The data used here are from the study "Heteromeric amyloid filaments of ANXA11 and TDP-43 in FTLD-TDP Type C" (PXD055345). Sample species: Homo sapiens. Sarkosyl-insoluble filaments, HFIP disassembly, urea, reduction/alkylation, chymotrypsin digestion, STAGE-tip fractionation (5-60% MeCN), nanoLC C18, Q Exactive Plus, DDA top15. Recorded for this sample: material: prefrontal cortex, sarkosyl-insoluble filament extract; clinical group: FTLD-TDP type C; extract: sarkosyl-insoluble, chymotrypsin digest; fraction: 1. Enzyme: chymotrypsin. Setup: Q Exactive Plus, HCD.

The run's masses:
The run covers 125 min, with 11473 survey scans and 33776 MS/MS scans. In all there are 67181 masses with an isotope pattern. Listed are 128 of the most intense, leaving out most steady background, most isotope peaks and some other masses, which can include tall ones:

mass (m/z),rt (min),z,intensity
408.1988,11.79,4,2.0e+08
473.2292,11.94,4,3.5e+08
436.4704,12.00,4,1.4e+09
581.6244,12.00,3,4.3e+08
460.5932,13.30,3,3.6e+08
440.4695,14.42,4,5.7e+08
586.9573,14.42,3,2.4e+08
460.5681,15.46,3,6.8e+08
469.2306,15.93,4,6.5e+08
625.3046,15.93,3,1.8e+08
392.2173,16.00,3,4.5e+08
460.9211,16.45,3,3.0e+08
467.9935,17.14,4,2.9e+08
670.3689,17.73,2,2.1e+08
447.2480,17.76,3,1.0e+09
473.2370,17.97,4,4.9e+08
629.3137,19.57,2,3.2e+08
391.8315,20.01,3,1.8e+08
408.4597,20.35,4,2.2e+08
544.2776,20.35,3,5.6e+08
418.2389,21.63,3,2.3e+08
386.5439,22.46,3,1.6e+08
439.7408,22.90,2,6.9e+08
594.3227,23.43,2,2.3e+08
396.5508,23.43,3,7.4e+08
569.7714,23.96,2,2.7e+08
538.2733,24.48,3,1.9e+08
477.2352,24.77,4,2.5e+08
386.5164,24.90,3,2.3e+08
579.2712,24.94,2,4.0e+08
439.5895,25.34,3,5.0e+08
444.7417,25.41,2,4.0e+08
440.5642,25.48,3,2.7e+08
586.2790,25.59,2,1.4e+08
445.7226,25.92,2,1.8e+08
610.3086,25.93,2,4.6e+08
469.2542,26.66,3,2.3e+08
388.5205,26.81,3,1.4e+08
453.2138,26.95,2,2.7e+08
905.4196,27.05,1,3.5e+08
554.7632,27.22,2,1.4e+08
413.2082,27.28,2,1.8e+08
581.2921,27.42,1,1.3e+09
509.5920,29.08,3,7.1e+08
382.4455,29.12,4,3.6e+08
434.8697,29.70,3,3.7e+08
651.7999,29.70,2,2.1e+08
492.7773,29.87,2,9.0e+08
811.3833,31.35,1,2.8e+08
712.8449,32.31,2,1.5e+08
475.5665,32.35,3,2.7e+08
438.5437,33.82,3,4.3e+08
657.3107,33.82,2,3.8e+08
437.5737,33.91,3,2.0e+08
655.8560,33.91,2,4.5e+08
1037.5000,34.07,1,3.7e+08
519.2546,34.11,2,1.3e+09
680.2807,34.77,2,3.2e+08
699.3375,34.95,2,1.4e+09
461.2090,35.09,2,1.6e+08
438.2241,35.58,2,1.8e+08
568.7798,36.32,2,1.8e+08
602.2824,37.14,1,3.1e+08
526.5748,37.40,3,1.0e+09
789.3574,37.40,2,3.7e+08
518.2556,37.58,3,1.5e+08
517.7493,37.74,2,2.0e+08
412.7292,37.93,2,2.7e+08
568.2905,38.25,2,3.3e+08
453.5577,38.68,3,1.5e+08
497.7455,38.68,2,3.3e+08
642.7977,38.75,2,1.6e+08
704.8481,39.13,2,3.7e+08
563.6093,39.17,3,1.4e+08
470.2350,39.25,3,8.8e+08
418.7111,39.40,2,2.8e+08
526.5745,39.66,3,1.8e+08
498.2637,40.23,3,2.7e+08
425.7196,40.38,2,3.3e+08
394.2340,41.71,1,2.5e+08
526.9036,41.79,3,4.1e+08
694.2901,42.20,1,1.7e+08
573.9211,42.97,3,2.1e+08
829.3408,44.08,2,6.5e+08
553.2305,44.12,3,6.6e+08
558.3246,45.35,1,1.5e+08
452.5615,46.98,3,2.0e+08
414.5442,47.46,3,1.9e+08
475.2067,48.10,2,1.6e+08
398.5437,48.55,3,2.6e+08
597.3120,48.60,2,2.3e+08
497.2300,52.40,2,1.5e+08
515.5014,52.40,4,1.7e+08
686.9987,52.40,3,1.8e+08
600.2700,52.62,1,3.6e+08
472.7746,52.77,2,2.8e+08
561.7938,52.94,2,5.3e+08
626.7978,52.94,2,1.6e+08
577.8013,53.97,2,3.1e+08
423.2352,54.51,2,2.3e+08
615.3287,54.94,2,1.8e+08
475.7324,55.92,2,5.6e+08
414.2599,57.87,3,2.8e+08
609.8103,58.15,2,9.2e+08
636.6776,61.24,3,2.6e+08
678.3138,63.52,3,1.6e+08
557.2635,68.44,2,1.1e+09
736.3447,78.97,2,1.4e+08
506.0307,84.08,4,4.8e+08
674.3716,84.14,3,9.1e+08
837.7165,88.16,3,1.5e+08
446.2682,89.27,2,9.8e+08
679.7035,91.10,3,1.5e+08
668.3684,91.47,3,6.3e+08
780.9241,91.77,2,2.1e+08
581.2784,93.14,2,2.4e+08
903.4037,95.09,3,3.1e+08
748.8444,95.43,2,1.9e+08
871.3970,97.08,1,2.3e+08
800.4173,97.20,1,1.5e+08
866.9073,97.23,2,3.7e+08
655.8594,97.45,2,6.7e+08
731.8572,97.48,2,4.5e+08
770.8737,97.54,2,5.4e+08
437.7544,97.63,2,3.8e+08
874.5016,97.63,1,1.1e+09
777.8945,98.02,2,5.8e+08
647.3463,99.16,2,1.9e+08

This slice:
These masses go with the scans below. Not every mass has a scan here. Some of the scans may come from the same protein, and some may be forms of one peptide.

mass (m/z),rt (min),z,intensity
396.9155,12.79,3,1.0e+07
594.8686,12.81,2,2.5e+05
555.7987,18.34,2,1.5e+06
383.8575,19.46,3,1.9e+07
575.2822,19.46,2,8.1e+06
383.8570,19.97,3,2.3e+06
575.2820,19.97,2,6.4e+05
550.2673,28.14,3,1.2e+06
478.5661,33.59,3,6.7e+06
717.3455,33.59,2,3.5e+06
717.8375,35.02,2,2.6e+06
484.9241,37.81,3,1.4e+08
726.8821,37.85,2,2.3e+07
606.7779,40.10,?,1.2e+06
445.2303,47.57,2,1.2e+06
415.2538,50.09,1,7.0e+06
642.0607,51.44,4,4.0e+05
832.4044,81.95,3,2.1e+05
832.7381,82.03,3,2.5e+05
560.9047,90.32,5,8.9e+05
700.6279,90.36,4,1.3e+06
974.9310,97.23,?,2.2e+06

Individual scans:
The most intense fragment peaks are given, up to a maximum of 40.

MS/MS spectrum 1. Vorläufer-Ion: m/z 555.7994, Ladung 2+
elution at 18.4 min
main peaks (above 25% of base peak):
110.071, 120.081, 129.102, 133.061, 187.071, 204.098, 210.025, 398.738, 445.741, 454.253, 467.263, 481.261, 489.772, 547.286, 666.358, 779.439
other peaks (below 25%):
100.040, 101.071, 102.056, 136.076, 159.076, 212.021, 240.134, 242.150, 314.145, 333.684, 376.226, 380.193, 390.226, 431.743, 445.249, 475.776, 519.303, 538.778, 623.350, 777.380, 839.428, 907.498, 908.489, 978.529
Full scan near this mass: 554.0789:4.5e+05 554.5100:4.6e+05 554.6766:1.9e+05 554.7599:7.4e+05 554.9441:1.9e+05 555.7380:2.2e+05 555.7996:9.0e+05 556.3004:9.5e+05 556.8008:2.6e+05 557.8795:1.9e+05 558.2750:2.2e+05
Peptide call: TGIKHELQAN - confident
Annotated peaks:
101.071 imm. Q
102.056 imm. E
110.071 imm. H
133.061 y(1)
159.076 b(2)
187.071 y(2)-17
204.098 y(2)
242.150 internal LQ
314.145 y(3)-18
333.684 b(6)^2+
380.193 internal HEL
390.226 b(7)^2+
445.741 b(8)-17^2+
454.253 b(8)^2+
481.261 b(9)-17^2+
489.772 b(9)^2+
519.303 b(5)-18
547.286 p-17^2+
666.358 b(6)
779.439 b(7)
839.428 y(7)
907.498 b(8)
978.529 b(9)

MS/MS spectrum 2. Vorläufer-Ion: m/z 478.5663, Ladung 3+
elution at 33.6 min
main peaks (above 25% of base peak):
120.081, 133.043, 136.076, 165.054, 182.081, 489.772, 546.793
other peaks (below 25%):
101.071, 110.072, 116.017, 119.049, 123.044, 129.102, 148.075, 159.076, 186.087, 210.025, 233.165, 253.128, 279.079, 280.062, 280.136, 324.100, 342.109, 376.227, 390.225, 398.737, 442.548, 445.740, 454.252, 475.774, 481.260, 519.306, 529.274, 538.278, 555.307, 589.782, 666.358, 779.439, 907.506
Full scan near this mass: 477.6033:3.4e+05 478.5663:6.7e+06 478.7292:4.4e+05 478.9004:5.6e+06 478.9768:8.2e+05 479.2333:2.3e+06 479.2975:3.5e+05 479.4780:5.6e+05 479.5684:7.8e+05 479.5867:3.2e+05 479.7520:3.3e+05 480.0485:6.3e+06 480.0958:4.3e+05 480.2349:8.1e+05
Compared with scan 1, this peptide measures about 323.09 Da heavier. Shared peaks include scan 1's b(2), b(6), b(7), b(7)^2+, b(8), b(8)^2+ and b(9)^2+.
Peptide call: TGIKHELQANC(cam)Y - confident
Annotated peaks:
101.071 imm. Q
110.072 imm. H
133.043 imm. C(cam)
136.076 imm. Y
159.076 b(2)
182.081 y(1)
186.087 internal AN
324.100 y(2)-18
342.109 y(2)
390.225 b(7)^2+
445.740 b(8)-17^2+
454.252 b(8)^2+
481.260 b(9)-17^2+
489.772 b(9)^2+
519.306 b(5)-18
538.278 b(10)-17^2+
546.793 b(10)^2+
666.358 b(6)
779.439 b(7)
907.506 b(8)

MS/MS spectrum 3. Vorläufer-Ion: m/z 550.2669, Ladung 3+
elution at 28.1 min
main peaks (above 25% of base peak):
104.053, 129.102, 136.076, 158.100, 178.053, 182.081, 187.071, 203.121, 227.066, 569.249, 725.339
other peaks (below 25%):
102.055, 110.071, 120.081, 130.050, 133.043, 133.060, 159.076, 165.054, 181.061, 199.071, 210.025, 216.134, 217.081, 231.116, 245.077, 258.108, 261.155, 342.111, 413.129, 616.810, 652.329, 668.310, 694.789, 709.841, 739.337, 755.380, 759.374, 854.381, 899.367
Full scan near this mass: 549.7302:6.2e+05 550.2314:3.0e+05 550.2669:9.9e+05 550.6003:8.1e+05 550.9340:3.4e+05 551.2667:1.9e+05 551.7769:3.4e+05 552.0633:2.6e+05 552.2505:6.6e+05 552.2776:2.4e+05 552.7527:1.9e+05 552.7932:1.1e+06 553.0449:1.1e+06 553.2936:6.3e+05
Peptide call: MVDAADQEKIEASKN - fairly confident
Annotated peaks:
102.055 imm. E
104.053 imm. M
133.060 y(1)
203.121 a(2)
231.116 b(2)
258.108 internal DAA
261.155 y(2)
616.810 y(11)^2+
652.329 y(12)^2+
709.841 y(13)^2+
759.374 y(14)^2+

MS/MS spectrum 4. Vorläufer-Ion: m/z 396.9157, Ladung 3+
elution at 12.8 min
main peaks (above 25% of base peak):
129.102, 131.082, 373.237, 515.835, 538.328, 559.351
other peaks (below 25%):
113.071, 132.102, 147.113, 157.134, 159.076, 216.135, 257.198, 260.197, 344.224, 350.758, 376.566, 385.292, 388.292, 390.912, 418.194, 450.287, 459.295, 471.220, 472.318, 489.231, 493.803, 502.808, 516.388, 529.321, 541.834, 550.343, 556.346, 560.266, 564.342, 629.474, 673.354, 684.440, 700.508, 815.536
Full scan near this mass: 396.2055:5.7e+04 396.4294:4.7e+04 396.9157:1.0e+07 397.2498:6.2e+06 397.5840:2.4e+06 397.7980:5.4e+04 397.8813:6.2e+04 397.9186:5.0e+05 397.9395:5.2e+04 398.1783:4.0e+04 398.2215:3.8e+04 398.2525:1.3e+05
Peptide call: ASSKDAIKKKL - confident
Annotated peaks:
131.082 a(2)
132.102 y(1)
159.076 b(2)
216.135 internal SK
257.198 internal KK
260.197 y(2)
344.224 y(9)^3+
350.758 y(6)^2+
373.237 y(10)^3+
385.292 internal KKK
388.292 y(3)
390.912 p-18^3+
418.194 internal SSKD
471.220 b(5)-18
472.318 y(8)^2+
489.231 b(5)
515.835 y(9)^2+
516.388 y(4)
529.321 b(10)^2+
550.343 y(10)-18^2+
559.351 y(10)^2+
560.266 b(6)
629.474 y(5)
673.354 b(7)
700.508 y(6)
815.536 y(7)

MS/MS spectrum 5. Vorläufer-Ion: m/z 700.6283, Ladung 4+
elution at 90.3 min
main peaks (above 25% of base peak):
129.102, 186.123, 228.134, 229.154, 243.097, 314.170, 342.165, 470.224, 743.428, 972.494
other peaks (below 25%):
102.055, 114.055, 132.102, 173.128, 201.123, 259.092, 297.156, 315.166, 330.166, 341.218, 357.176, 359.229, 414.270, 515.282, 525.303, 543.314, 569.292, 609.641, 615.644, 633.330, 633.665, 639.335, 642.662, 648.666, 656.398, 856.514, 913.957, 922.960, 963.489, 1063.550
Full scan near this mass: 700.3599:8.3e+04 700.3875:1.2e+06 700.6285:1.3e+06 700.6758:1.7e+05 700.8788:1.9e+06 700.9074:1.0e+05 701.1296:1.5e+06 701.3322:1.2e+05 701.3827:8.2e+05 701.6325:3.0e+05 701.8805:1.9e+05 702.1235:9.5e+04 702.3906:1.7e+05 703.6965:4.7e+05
Peptide call: EEVKDRC(cam)TLAEKLGGSAVISLEGKPL - fairly confident
Annotated peaks:
102.055 a(1)
132.102 y(1)
228.134 internal LGG
229.154 y(2)
259.092 b(2)
297.156 internal EGK-18
314.170 internal LAE
315.166 internal EGK
330.166 a(3)
414.270 y(4)
525.303 y(5)-18
543.314 y(5)
615.644 b(17)^3+
648.666 b(18)^3+
656.398 y(6)
743.428 y(7)
856.514 y(8)
913.957 b(17)-18^2+
922.960 b(17)^2+
963.489 b(18)-18^2+
972.494 b(18)^2+
1063.550 b(20)-18^2+

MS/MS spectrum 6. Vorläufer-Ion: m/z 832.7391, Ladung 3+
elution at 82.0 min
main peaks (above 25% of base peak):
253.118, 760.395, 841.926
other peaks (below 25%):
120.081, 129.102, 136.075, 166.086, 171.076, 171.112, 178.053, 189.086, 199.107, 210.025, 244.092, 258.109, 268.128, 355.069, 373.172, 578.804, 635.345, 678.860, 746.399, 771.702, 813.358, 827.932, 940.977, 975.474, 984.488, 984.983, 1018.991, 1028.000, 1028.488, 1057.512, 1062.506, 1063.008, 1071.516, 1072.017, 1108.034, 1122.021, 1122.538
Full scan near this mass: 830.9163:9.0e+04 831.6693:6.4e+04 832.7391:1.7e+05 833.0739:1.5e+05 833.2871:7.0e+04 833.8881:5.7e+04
Peptide call: RPVSASRSSLDLSYYPTSSSTSF via the M+1 peak - confident
Annotated peaks:
120.081 imm. F
136.075 imm. Y
166.086 y(1)
171.076 internal TS-18
171.112 internal PT-28
189.086 internal TS
199.107 internal PT
253.118 y(2)
373.172 internal PTSS
578.804 b(11)^2+
635.345 b(12)^2+
678.860 b(13)^2+
760.395 b(14)^2+
813.358 y(8)
841.926 b(15)^2+
940.977 b(17)^2+
975.474 b(18)-18^2+
984.488 b(18)^2+
984.983 b(18)^2+ M+1
1018.991 b(19)-18^2+
1028.000 b(19)^2+
1028.488 y(19)^2+
1062.506 b(20)-18^2+
1063.008 b(20)-17^2+
1071.516 b(20)^2+
1072.017 b(20)^2+ M+1

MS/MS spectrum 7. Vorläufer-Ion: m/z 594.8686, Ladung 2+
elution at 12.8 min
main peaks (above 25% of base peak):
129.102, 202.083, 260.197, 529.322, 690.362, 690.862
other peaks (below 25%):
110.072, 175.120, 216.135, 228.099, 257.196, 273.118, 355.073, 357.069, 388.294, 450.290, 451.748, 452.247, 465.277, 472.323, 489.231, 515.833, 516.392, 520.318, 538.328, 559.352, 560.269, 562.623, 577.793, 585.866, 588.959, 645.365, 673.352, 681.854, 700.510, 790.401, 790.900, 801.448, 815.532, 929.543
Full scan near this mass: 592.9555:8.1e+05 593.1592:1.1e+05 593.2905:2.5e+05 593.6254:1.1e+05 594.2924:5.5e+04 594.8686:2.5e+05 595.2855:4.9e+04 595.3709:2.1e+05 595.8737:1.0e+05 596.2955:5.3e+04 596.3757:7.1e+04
Same neutral mass as scan 4, at another charge and at about the same time. The peaks in common include that scan's y(2), y(3), y(4), y(6), y(7), y(8)^2+, y(9)^2+ and y(10)^2+.
Peptide call: ASSKDAIKKKL - confident
Annotated peaks:
216.135 internal SK
228.099 b(3)-18
257.196 internal KK
260.197 y(2)
388.294 y(3)
465.277 b(9)^2+
472.323 y(8)^2+
489.231 b(5)
515.833 y(9)^2+
516.392 y(4)
520.318 b(10)-18^2+
529.322 b(10)^2+
559.352 y(10)^2+
560.269 b(6)
585.866 p-18^2+
673.352 b(7)
700.510 y(6)
801.448 b(8)
815.532 y(7)
929.543 b(9)

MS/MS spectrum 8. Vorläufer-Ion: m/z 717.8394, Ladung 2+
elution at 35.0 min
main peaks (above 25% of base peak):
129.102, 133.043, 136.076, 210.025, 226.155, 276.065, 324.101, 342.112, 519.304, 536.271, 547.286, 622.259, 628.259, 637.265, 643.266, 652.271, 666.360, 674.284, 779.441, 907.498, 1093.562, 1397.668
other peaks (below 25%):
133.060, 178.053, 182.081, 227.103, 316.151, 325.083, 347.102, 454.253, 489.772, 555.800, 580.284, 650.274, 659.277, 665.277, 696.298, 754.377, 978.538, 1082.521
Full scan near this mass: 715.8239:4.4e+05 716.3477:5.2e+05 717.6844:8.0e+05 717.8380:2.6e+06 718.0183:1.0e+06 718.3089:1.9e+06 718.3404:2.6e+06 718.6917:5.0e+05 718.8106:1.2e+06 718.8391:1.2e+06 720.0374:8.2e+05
Compared with scan 2, this peptide measures about 0.99 Da heavier. Recurring here: scan 2's b(6), b(7), b(8), b(8)^2+, b(9)^2+, y(1) and y(2). Moved by the same mass, divided by the ion's charge: that scan's b(10)^2+ to 547.286.
Peptide call: TGIKHELQAN(deam)C(cam)Y - confident
Annotated peaks:
133.043 imm. C(cam)
136.076 imm. Y
182.081 y(1)
324.101 y(2)-18
342.112 y(2)
347.102 internal AN(deam)C(cam)
454.253 b(8)^2+
489.772 b(9)^2+
519.304 b(5)-18
547.286 b(10)^2+
666.360 b(6)
779.441 b(7)
907.498 b(8)
978.538 b(9)
1093.562 b(10)

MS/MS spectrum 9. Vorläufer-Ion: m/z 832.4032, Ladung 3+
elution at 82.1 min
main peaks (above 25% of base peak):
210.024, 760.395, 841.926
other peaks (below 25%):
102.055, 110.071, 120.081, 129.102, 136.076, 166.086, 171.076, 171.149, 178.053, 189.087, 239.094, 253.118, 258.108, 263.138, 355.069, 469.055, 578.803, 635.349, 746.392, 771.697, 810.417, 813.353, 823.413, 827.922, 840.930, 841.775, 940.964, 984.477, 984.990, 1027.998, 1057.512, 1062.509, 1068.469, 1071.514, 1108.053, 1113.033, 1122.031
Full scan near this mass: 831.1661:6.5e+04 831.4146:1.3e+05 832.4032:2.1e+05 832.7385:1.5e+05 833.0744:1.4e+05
Peptide call: RPVSASRSSLDLSYYPTSSSTSF - fairly confident
Annotated peaks:
120.081 imm. F
136.076 imm. Y
166.086 y(1)
171.076 internal TS-18
189.087 internal TS
253.118 y(2)
578.803 b(11)^2+
635.349 b(12)^2+
760.395 b(14)^2+
813.353 y(8)
841.926 b(15)^2+
940.964 b(17)^2+
984.477 b(18)^2+
1027.998 b(19)^2+
1062.509 b(20)-18^2+
1071.514 b(20)^2+
1113.033 b(21)-18^2+
1122.031 b(21)^2+

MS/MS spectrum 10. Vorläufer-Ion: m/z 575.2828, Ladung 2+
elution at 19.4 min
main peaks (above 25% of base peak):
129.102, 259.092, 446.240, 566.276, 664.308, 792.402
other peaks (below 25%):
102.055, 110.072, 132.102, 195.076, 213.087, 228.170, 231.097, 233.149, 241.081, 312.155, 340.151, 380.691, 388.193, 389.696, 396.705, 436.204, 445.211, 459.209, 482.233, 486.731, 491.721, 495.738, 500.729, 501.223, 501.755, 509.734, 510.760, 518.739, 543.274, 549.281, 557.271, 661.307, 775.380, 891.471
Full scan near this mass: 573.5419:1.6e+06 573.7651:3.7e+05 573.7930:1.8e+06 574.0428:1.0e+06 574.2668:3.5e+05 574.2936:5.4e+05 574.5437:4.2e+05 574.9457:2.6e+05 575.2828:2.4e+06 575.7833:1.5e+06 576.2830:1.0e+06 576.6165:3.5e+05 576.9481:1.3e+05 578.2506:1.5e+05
Peptide call: EEVKDRC(cam)TL - confident
Annotated peaks:
102.055 a(1)
132.102 y(1)
228.170 internal VK
231.097 a(2)
233.149 y(2)
241.081 b(2)-18
259.092 b(2)
340.151 b(3)-18
388.193 y(6)-17^2+
396.705 y(6)^2+
446.240 y(7)^2+
459.209 b(7)^2+
500.729 b(8)-18^2+
501.223 b(8)-17^2+
501.755 y(8)-18^2+
509.734 b(8)^2+
510.760 y(8)^2+
549.281 y(4)
566.276 p-18^2+
664.308 y(5)
775.380 y(6)-17
792.402 y(6)
891.471 y(7)

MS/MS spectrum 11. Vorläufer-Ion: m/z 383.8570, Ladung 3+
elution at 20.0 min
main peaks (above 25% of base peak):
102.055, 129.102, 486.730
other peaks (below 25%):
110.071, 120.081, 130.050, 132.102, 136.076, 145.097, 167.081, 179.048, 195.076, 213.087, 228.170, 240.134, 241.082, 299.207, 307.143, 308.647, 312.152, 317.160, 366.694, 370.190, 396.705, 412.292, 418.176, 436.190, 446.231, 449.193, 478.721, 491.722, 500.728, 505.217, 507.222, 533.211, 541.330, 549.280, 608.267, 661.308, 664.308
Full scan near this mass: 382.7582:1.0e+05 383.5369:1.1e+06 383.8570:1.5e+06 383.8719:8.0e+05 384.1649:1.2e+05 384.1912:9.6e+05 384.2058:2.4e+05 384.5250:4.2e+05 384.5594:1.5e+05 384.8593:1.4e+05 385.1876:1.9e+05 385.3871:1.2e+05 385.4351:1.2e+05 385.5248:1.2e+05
The same neutral mass as scan 10, at another charge. Shared peaks include scan 10's y(1), y(4), y(5) and y(6)^2+.
Peptide call: EEVKDRC(cam)TL - confident
Annotated peaks:
102.055 a(1)
132.102 y(1)
241.082 b(2)-18
370.190 b(6)-18^2+
396.705 y(6)^2+
500.728 b(8)-18^2+
533.211 internal DRC(cam)T
549.280 y(4)
664.308 y(5)

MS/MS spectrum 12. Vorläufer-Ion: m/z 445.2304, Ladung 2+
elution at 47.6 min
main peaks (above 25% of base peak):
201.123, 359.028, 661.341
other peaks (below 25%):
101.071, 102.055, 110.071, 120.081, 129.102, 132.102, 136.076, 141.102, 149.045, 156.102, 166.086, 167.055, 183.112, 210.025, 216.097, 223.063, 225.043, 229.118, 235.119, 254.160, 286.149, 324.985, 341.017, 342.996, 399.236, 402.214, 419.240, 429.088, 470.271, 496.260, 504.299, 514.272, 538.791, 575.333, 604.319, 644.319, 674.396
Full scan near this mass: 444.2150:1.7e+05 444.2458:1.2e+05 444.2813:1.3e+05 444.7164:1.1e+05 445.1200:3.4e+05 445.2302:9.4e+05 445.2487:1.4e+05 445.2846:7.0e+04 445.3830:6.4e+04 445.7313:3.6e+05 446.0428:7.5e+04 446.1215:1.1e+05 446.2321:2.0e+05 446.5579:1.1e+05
Peptide call: DIGGQPRF - fairly confident
Annotated peaks:
101.071 imm. Q
120.081 imm. F
166.086 y(1)
201.123 a(2)
229.118 b(2)
254.160 internal PR
402.214 y(3)-17
419.240 y(3)
604.319 y(5)
644.319 y(6)-17
661.341 y(6)

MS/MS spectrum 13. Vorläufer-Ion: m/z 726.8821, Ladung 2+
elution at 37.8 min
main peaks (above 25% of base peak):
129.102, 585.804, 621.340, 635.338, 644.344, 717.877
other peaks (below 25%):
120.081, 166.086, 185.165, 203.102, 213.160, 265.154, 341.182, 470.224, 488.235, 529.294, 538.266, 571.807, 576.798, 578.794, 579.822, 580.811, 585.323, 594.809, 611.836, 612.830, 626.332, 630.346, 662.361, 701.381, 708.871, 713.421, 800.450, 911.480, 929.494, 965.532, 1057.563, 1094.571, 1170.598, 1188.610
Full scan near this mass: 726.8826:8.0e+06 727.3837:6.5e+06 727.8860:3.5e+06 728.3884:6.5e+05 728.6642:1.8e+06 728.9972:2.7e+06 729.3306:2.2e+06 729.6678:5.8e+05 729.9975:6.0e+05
Peptide call: ETKESKKEDLVF - confident
Annotated peaks:
120.081 imm. F
166.086 y(1)
185.165 internal LV-28
203.102 a(2)
213.160 internal LV
265.154 y(2)
341.182 b(3)-18
470.224 b(4)-18
488.235 b(4)
538.266 b(9)^2+
585.804 b(10)-18^2+
594.809 b(10)^2+
611.836 y(10)^2+
635.338 b(11)-18^2+
644.344 b(11)^2+
662.361 y(11)^2+
717.877 p-18^2+
965.532 y(8)
1094.571 y(9)
1170.598 b(10)-18
1188.610 b(10)

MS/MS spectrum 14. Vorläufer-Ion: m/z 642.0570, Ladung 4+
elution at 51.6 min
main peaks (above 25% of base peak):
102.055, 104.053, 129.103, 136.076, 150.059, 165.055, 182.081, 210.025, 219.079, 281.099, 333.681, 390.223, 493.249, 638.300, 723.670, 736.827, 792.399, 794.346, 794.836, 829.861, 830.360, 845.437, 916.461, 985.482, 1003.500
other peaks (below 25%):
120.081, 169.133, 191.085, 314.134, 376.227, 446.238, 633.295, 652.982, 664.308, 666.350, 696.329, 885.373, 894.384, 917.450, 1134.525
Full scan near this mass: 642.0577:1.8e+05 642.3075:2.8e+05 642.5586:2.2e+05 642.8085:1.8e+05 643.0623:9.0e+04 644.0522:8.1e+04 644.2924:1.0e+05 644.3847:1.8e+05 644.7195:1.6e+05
Relative to scan 10, this peptide measures about 1415.65 Da heavier. The peaks in common include scan 10's y(5), y(6) and y(7)^2+.
Peptide call: TGIKHELQAN(deam)C(cam)YEEVKDRC(cam)TL - fairly confident
Annotated peaks:
102.055 imm. E
136.076 imm. Y
333.681 b(6)^2+
390.223 b(7)^2+
446.238 y(7)^2+
664.308 y(5)
666.350 b(6)
736.827 y(11)^2+
792.399 y(6)
794.346 y(12)^2+
829.861 y(13)^2+
830.360 y(13)^2+ M+1
885.373 y(14)-17^2+

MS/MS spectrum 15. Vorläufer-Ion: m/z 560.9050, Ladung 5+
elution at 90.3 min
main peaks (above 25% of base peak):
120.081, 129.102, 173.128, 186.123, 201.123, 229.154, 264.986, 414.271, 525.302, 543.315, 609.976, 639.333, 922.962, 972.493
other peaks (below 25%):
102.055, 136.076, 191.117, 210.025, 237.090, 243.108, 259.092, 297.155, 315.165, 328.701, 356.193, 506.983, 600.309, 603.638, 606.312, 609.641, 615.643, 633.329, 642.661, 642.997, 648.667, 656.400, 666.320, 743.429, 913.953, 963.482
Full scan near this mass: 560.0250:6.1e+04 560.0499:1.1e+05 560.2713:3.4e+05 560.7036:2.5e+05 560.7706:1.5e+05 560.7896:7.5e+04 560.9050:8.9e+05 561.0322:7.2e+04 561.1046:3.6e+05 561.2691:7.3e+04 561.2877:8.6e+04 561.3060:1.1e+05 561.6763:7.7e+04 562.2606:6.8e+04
Peptide call: EEVKDRC(cam)TLAEKLGGSAVISLEGKPL via the M+1 peak - fairly confident
Annotated peaks:
102.055 a(1)
173.128 internal IS-28
186.123 internal GK
201.123 internal IS
229.154 y(2)
259.092 b(2)
297.155 internal EGK-18
315.165 internal EGK
328.701 y(6)^2+
414.271 y(4)
525.302 y(5)-18
543.315 y(5)
615.643 b(17)^3+
648.667 b(18)^3+
656.400 y(6)
666.320 b(11)^2+
743.429 y(7)
913.953 b(17)-18^2+
922.962 b(17)^2+
963.482 b(18)-18^2+
972.493 b(18)^2+

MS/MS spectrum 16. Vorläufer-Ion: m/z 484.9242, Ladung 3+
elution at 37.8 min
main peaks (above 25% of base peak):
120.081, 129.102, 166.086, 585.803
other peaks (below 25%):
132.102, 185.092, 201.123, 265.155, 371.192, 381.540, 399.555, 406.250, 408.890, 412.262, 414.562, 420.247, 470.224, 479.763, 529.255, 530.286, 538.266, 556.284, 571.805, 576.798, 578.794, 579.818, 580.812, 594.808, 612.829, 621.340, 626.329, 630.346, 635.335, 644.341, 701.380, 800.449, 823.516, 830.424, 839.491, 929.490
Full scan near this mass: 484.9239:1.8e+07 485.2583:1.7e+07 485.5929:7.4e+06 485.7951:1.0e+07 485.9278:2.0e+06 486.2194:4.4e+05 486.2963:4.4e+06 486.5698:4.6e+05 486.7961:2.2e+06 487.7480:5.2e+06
Same neutral mass as scan 13, in a different charge state and at about the same time. Shared peaks include scan 13's b(9)^2+, b(10)^2+, b(11)^2+, y(1) and y(2).
Peptide call: ETKESKKEDLVF - fairly confident
Annotated peaks:
120.081 imm. F
166.086 y(1)
265.155 y(2)
470.224 b(4)-18
538.266 b(9)^2+
585.803 b(10)-18^2+
594.808 b(10)^2+
635.335 b(11)-18^2+
644.341 b(11)^2+

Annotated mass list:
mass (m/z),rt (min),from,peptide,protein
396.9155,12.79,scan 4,ASSKDAIKKKL,CFL1
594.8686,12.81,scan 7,ASSKDAIKKKL,CFL1
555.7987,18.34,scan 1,TGIKHELQAN,CFL1
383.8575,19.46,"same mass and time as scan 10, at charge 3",EEVKDRC(cam)TL,CFL1
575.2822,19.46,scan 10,EEVKDRC(cam)TL,CFL1
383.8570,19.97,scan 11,EEVKDRC(cam)TL,CFL1
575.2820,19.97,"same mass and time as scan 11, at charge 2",EEVKDRC(cam)TL,CFL1
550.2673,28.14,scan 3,MVDAADQEKIEASKN,ARL8A
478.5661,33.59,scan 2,TGIKHELQANC(cam)Y,CFL1
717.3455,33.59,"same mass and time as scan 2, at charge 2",TGIKHELQANC(cam)Y,CFL1
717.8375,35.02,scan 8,TGIKHELQAN(deam)C(cam)Y,CFL1
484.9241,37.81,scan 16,ETKESKKEDLVF,CFL1 (or a close relative)
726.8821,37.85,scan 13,ETKESKKEDLVF,CFL1 (or a close relative)
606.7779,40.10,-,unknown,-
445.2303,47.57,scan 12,DIGGQPRF,ARL8A (or a close relative)
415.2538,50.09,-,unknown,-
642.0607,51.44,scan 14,TGIKHELQAN(deam)C(cam)YEEVKDRC(cam)TL,CFL1
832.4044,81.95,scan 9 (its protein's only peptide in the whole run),RPVSASRSSLDLSYYPTSSSTSF,EMD (rests on one peptide)
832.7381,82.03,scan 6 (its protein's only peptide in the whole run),RPVSASRSSLDLSYYPTSSSTSF via the M+1 peak,EMD (rests on one peptide)
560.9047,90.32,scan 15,EEVKDRC(cam)TLAEKLGGSAVISLEGKPL via the M+1 peak,CFL1
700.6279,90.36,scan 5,EEVKDRC(cam)TLAEKLGGSAVISLEGKPL,CFL1
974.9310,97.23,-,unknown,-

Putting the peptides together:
- Scans 1, 2, 4, 5, 7, 8, 10, 11, 13, 14, 15 and 16: 7 peptides of Cofilin-1 (CFL1, P23528). These scans cover residues 90-101 and 118-166 of its 166 residues. 1 of the peptides could also come from a close relative.
- Scans 3 and 12: 2 peptides of ADP-ribosylation factor-like protein 8A (ARL8A, Q96BM9). These scans cover residues 71-78 and 95-109 of its 186 residues. 1 of the peptides could also come from a close relative.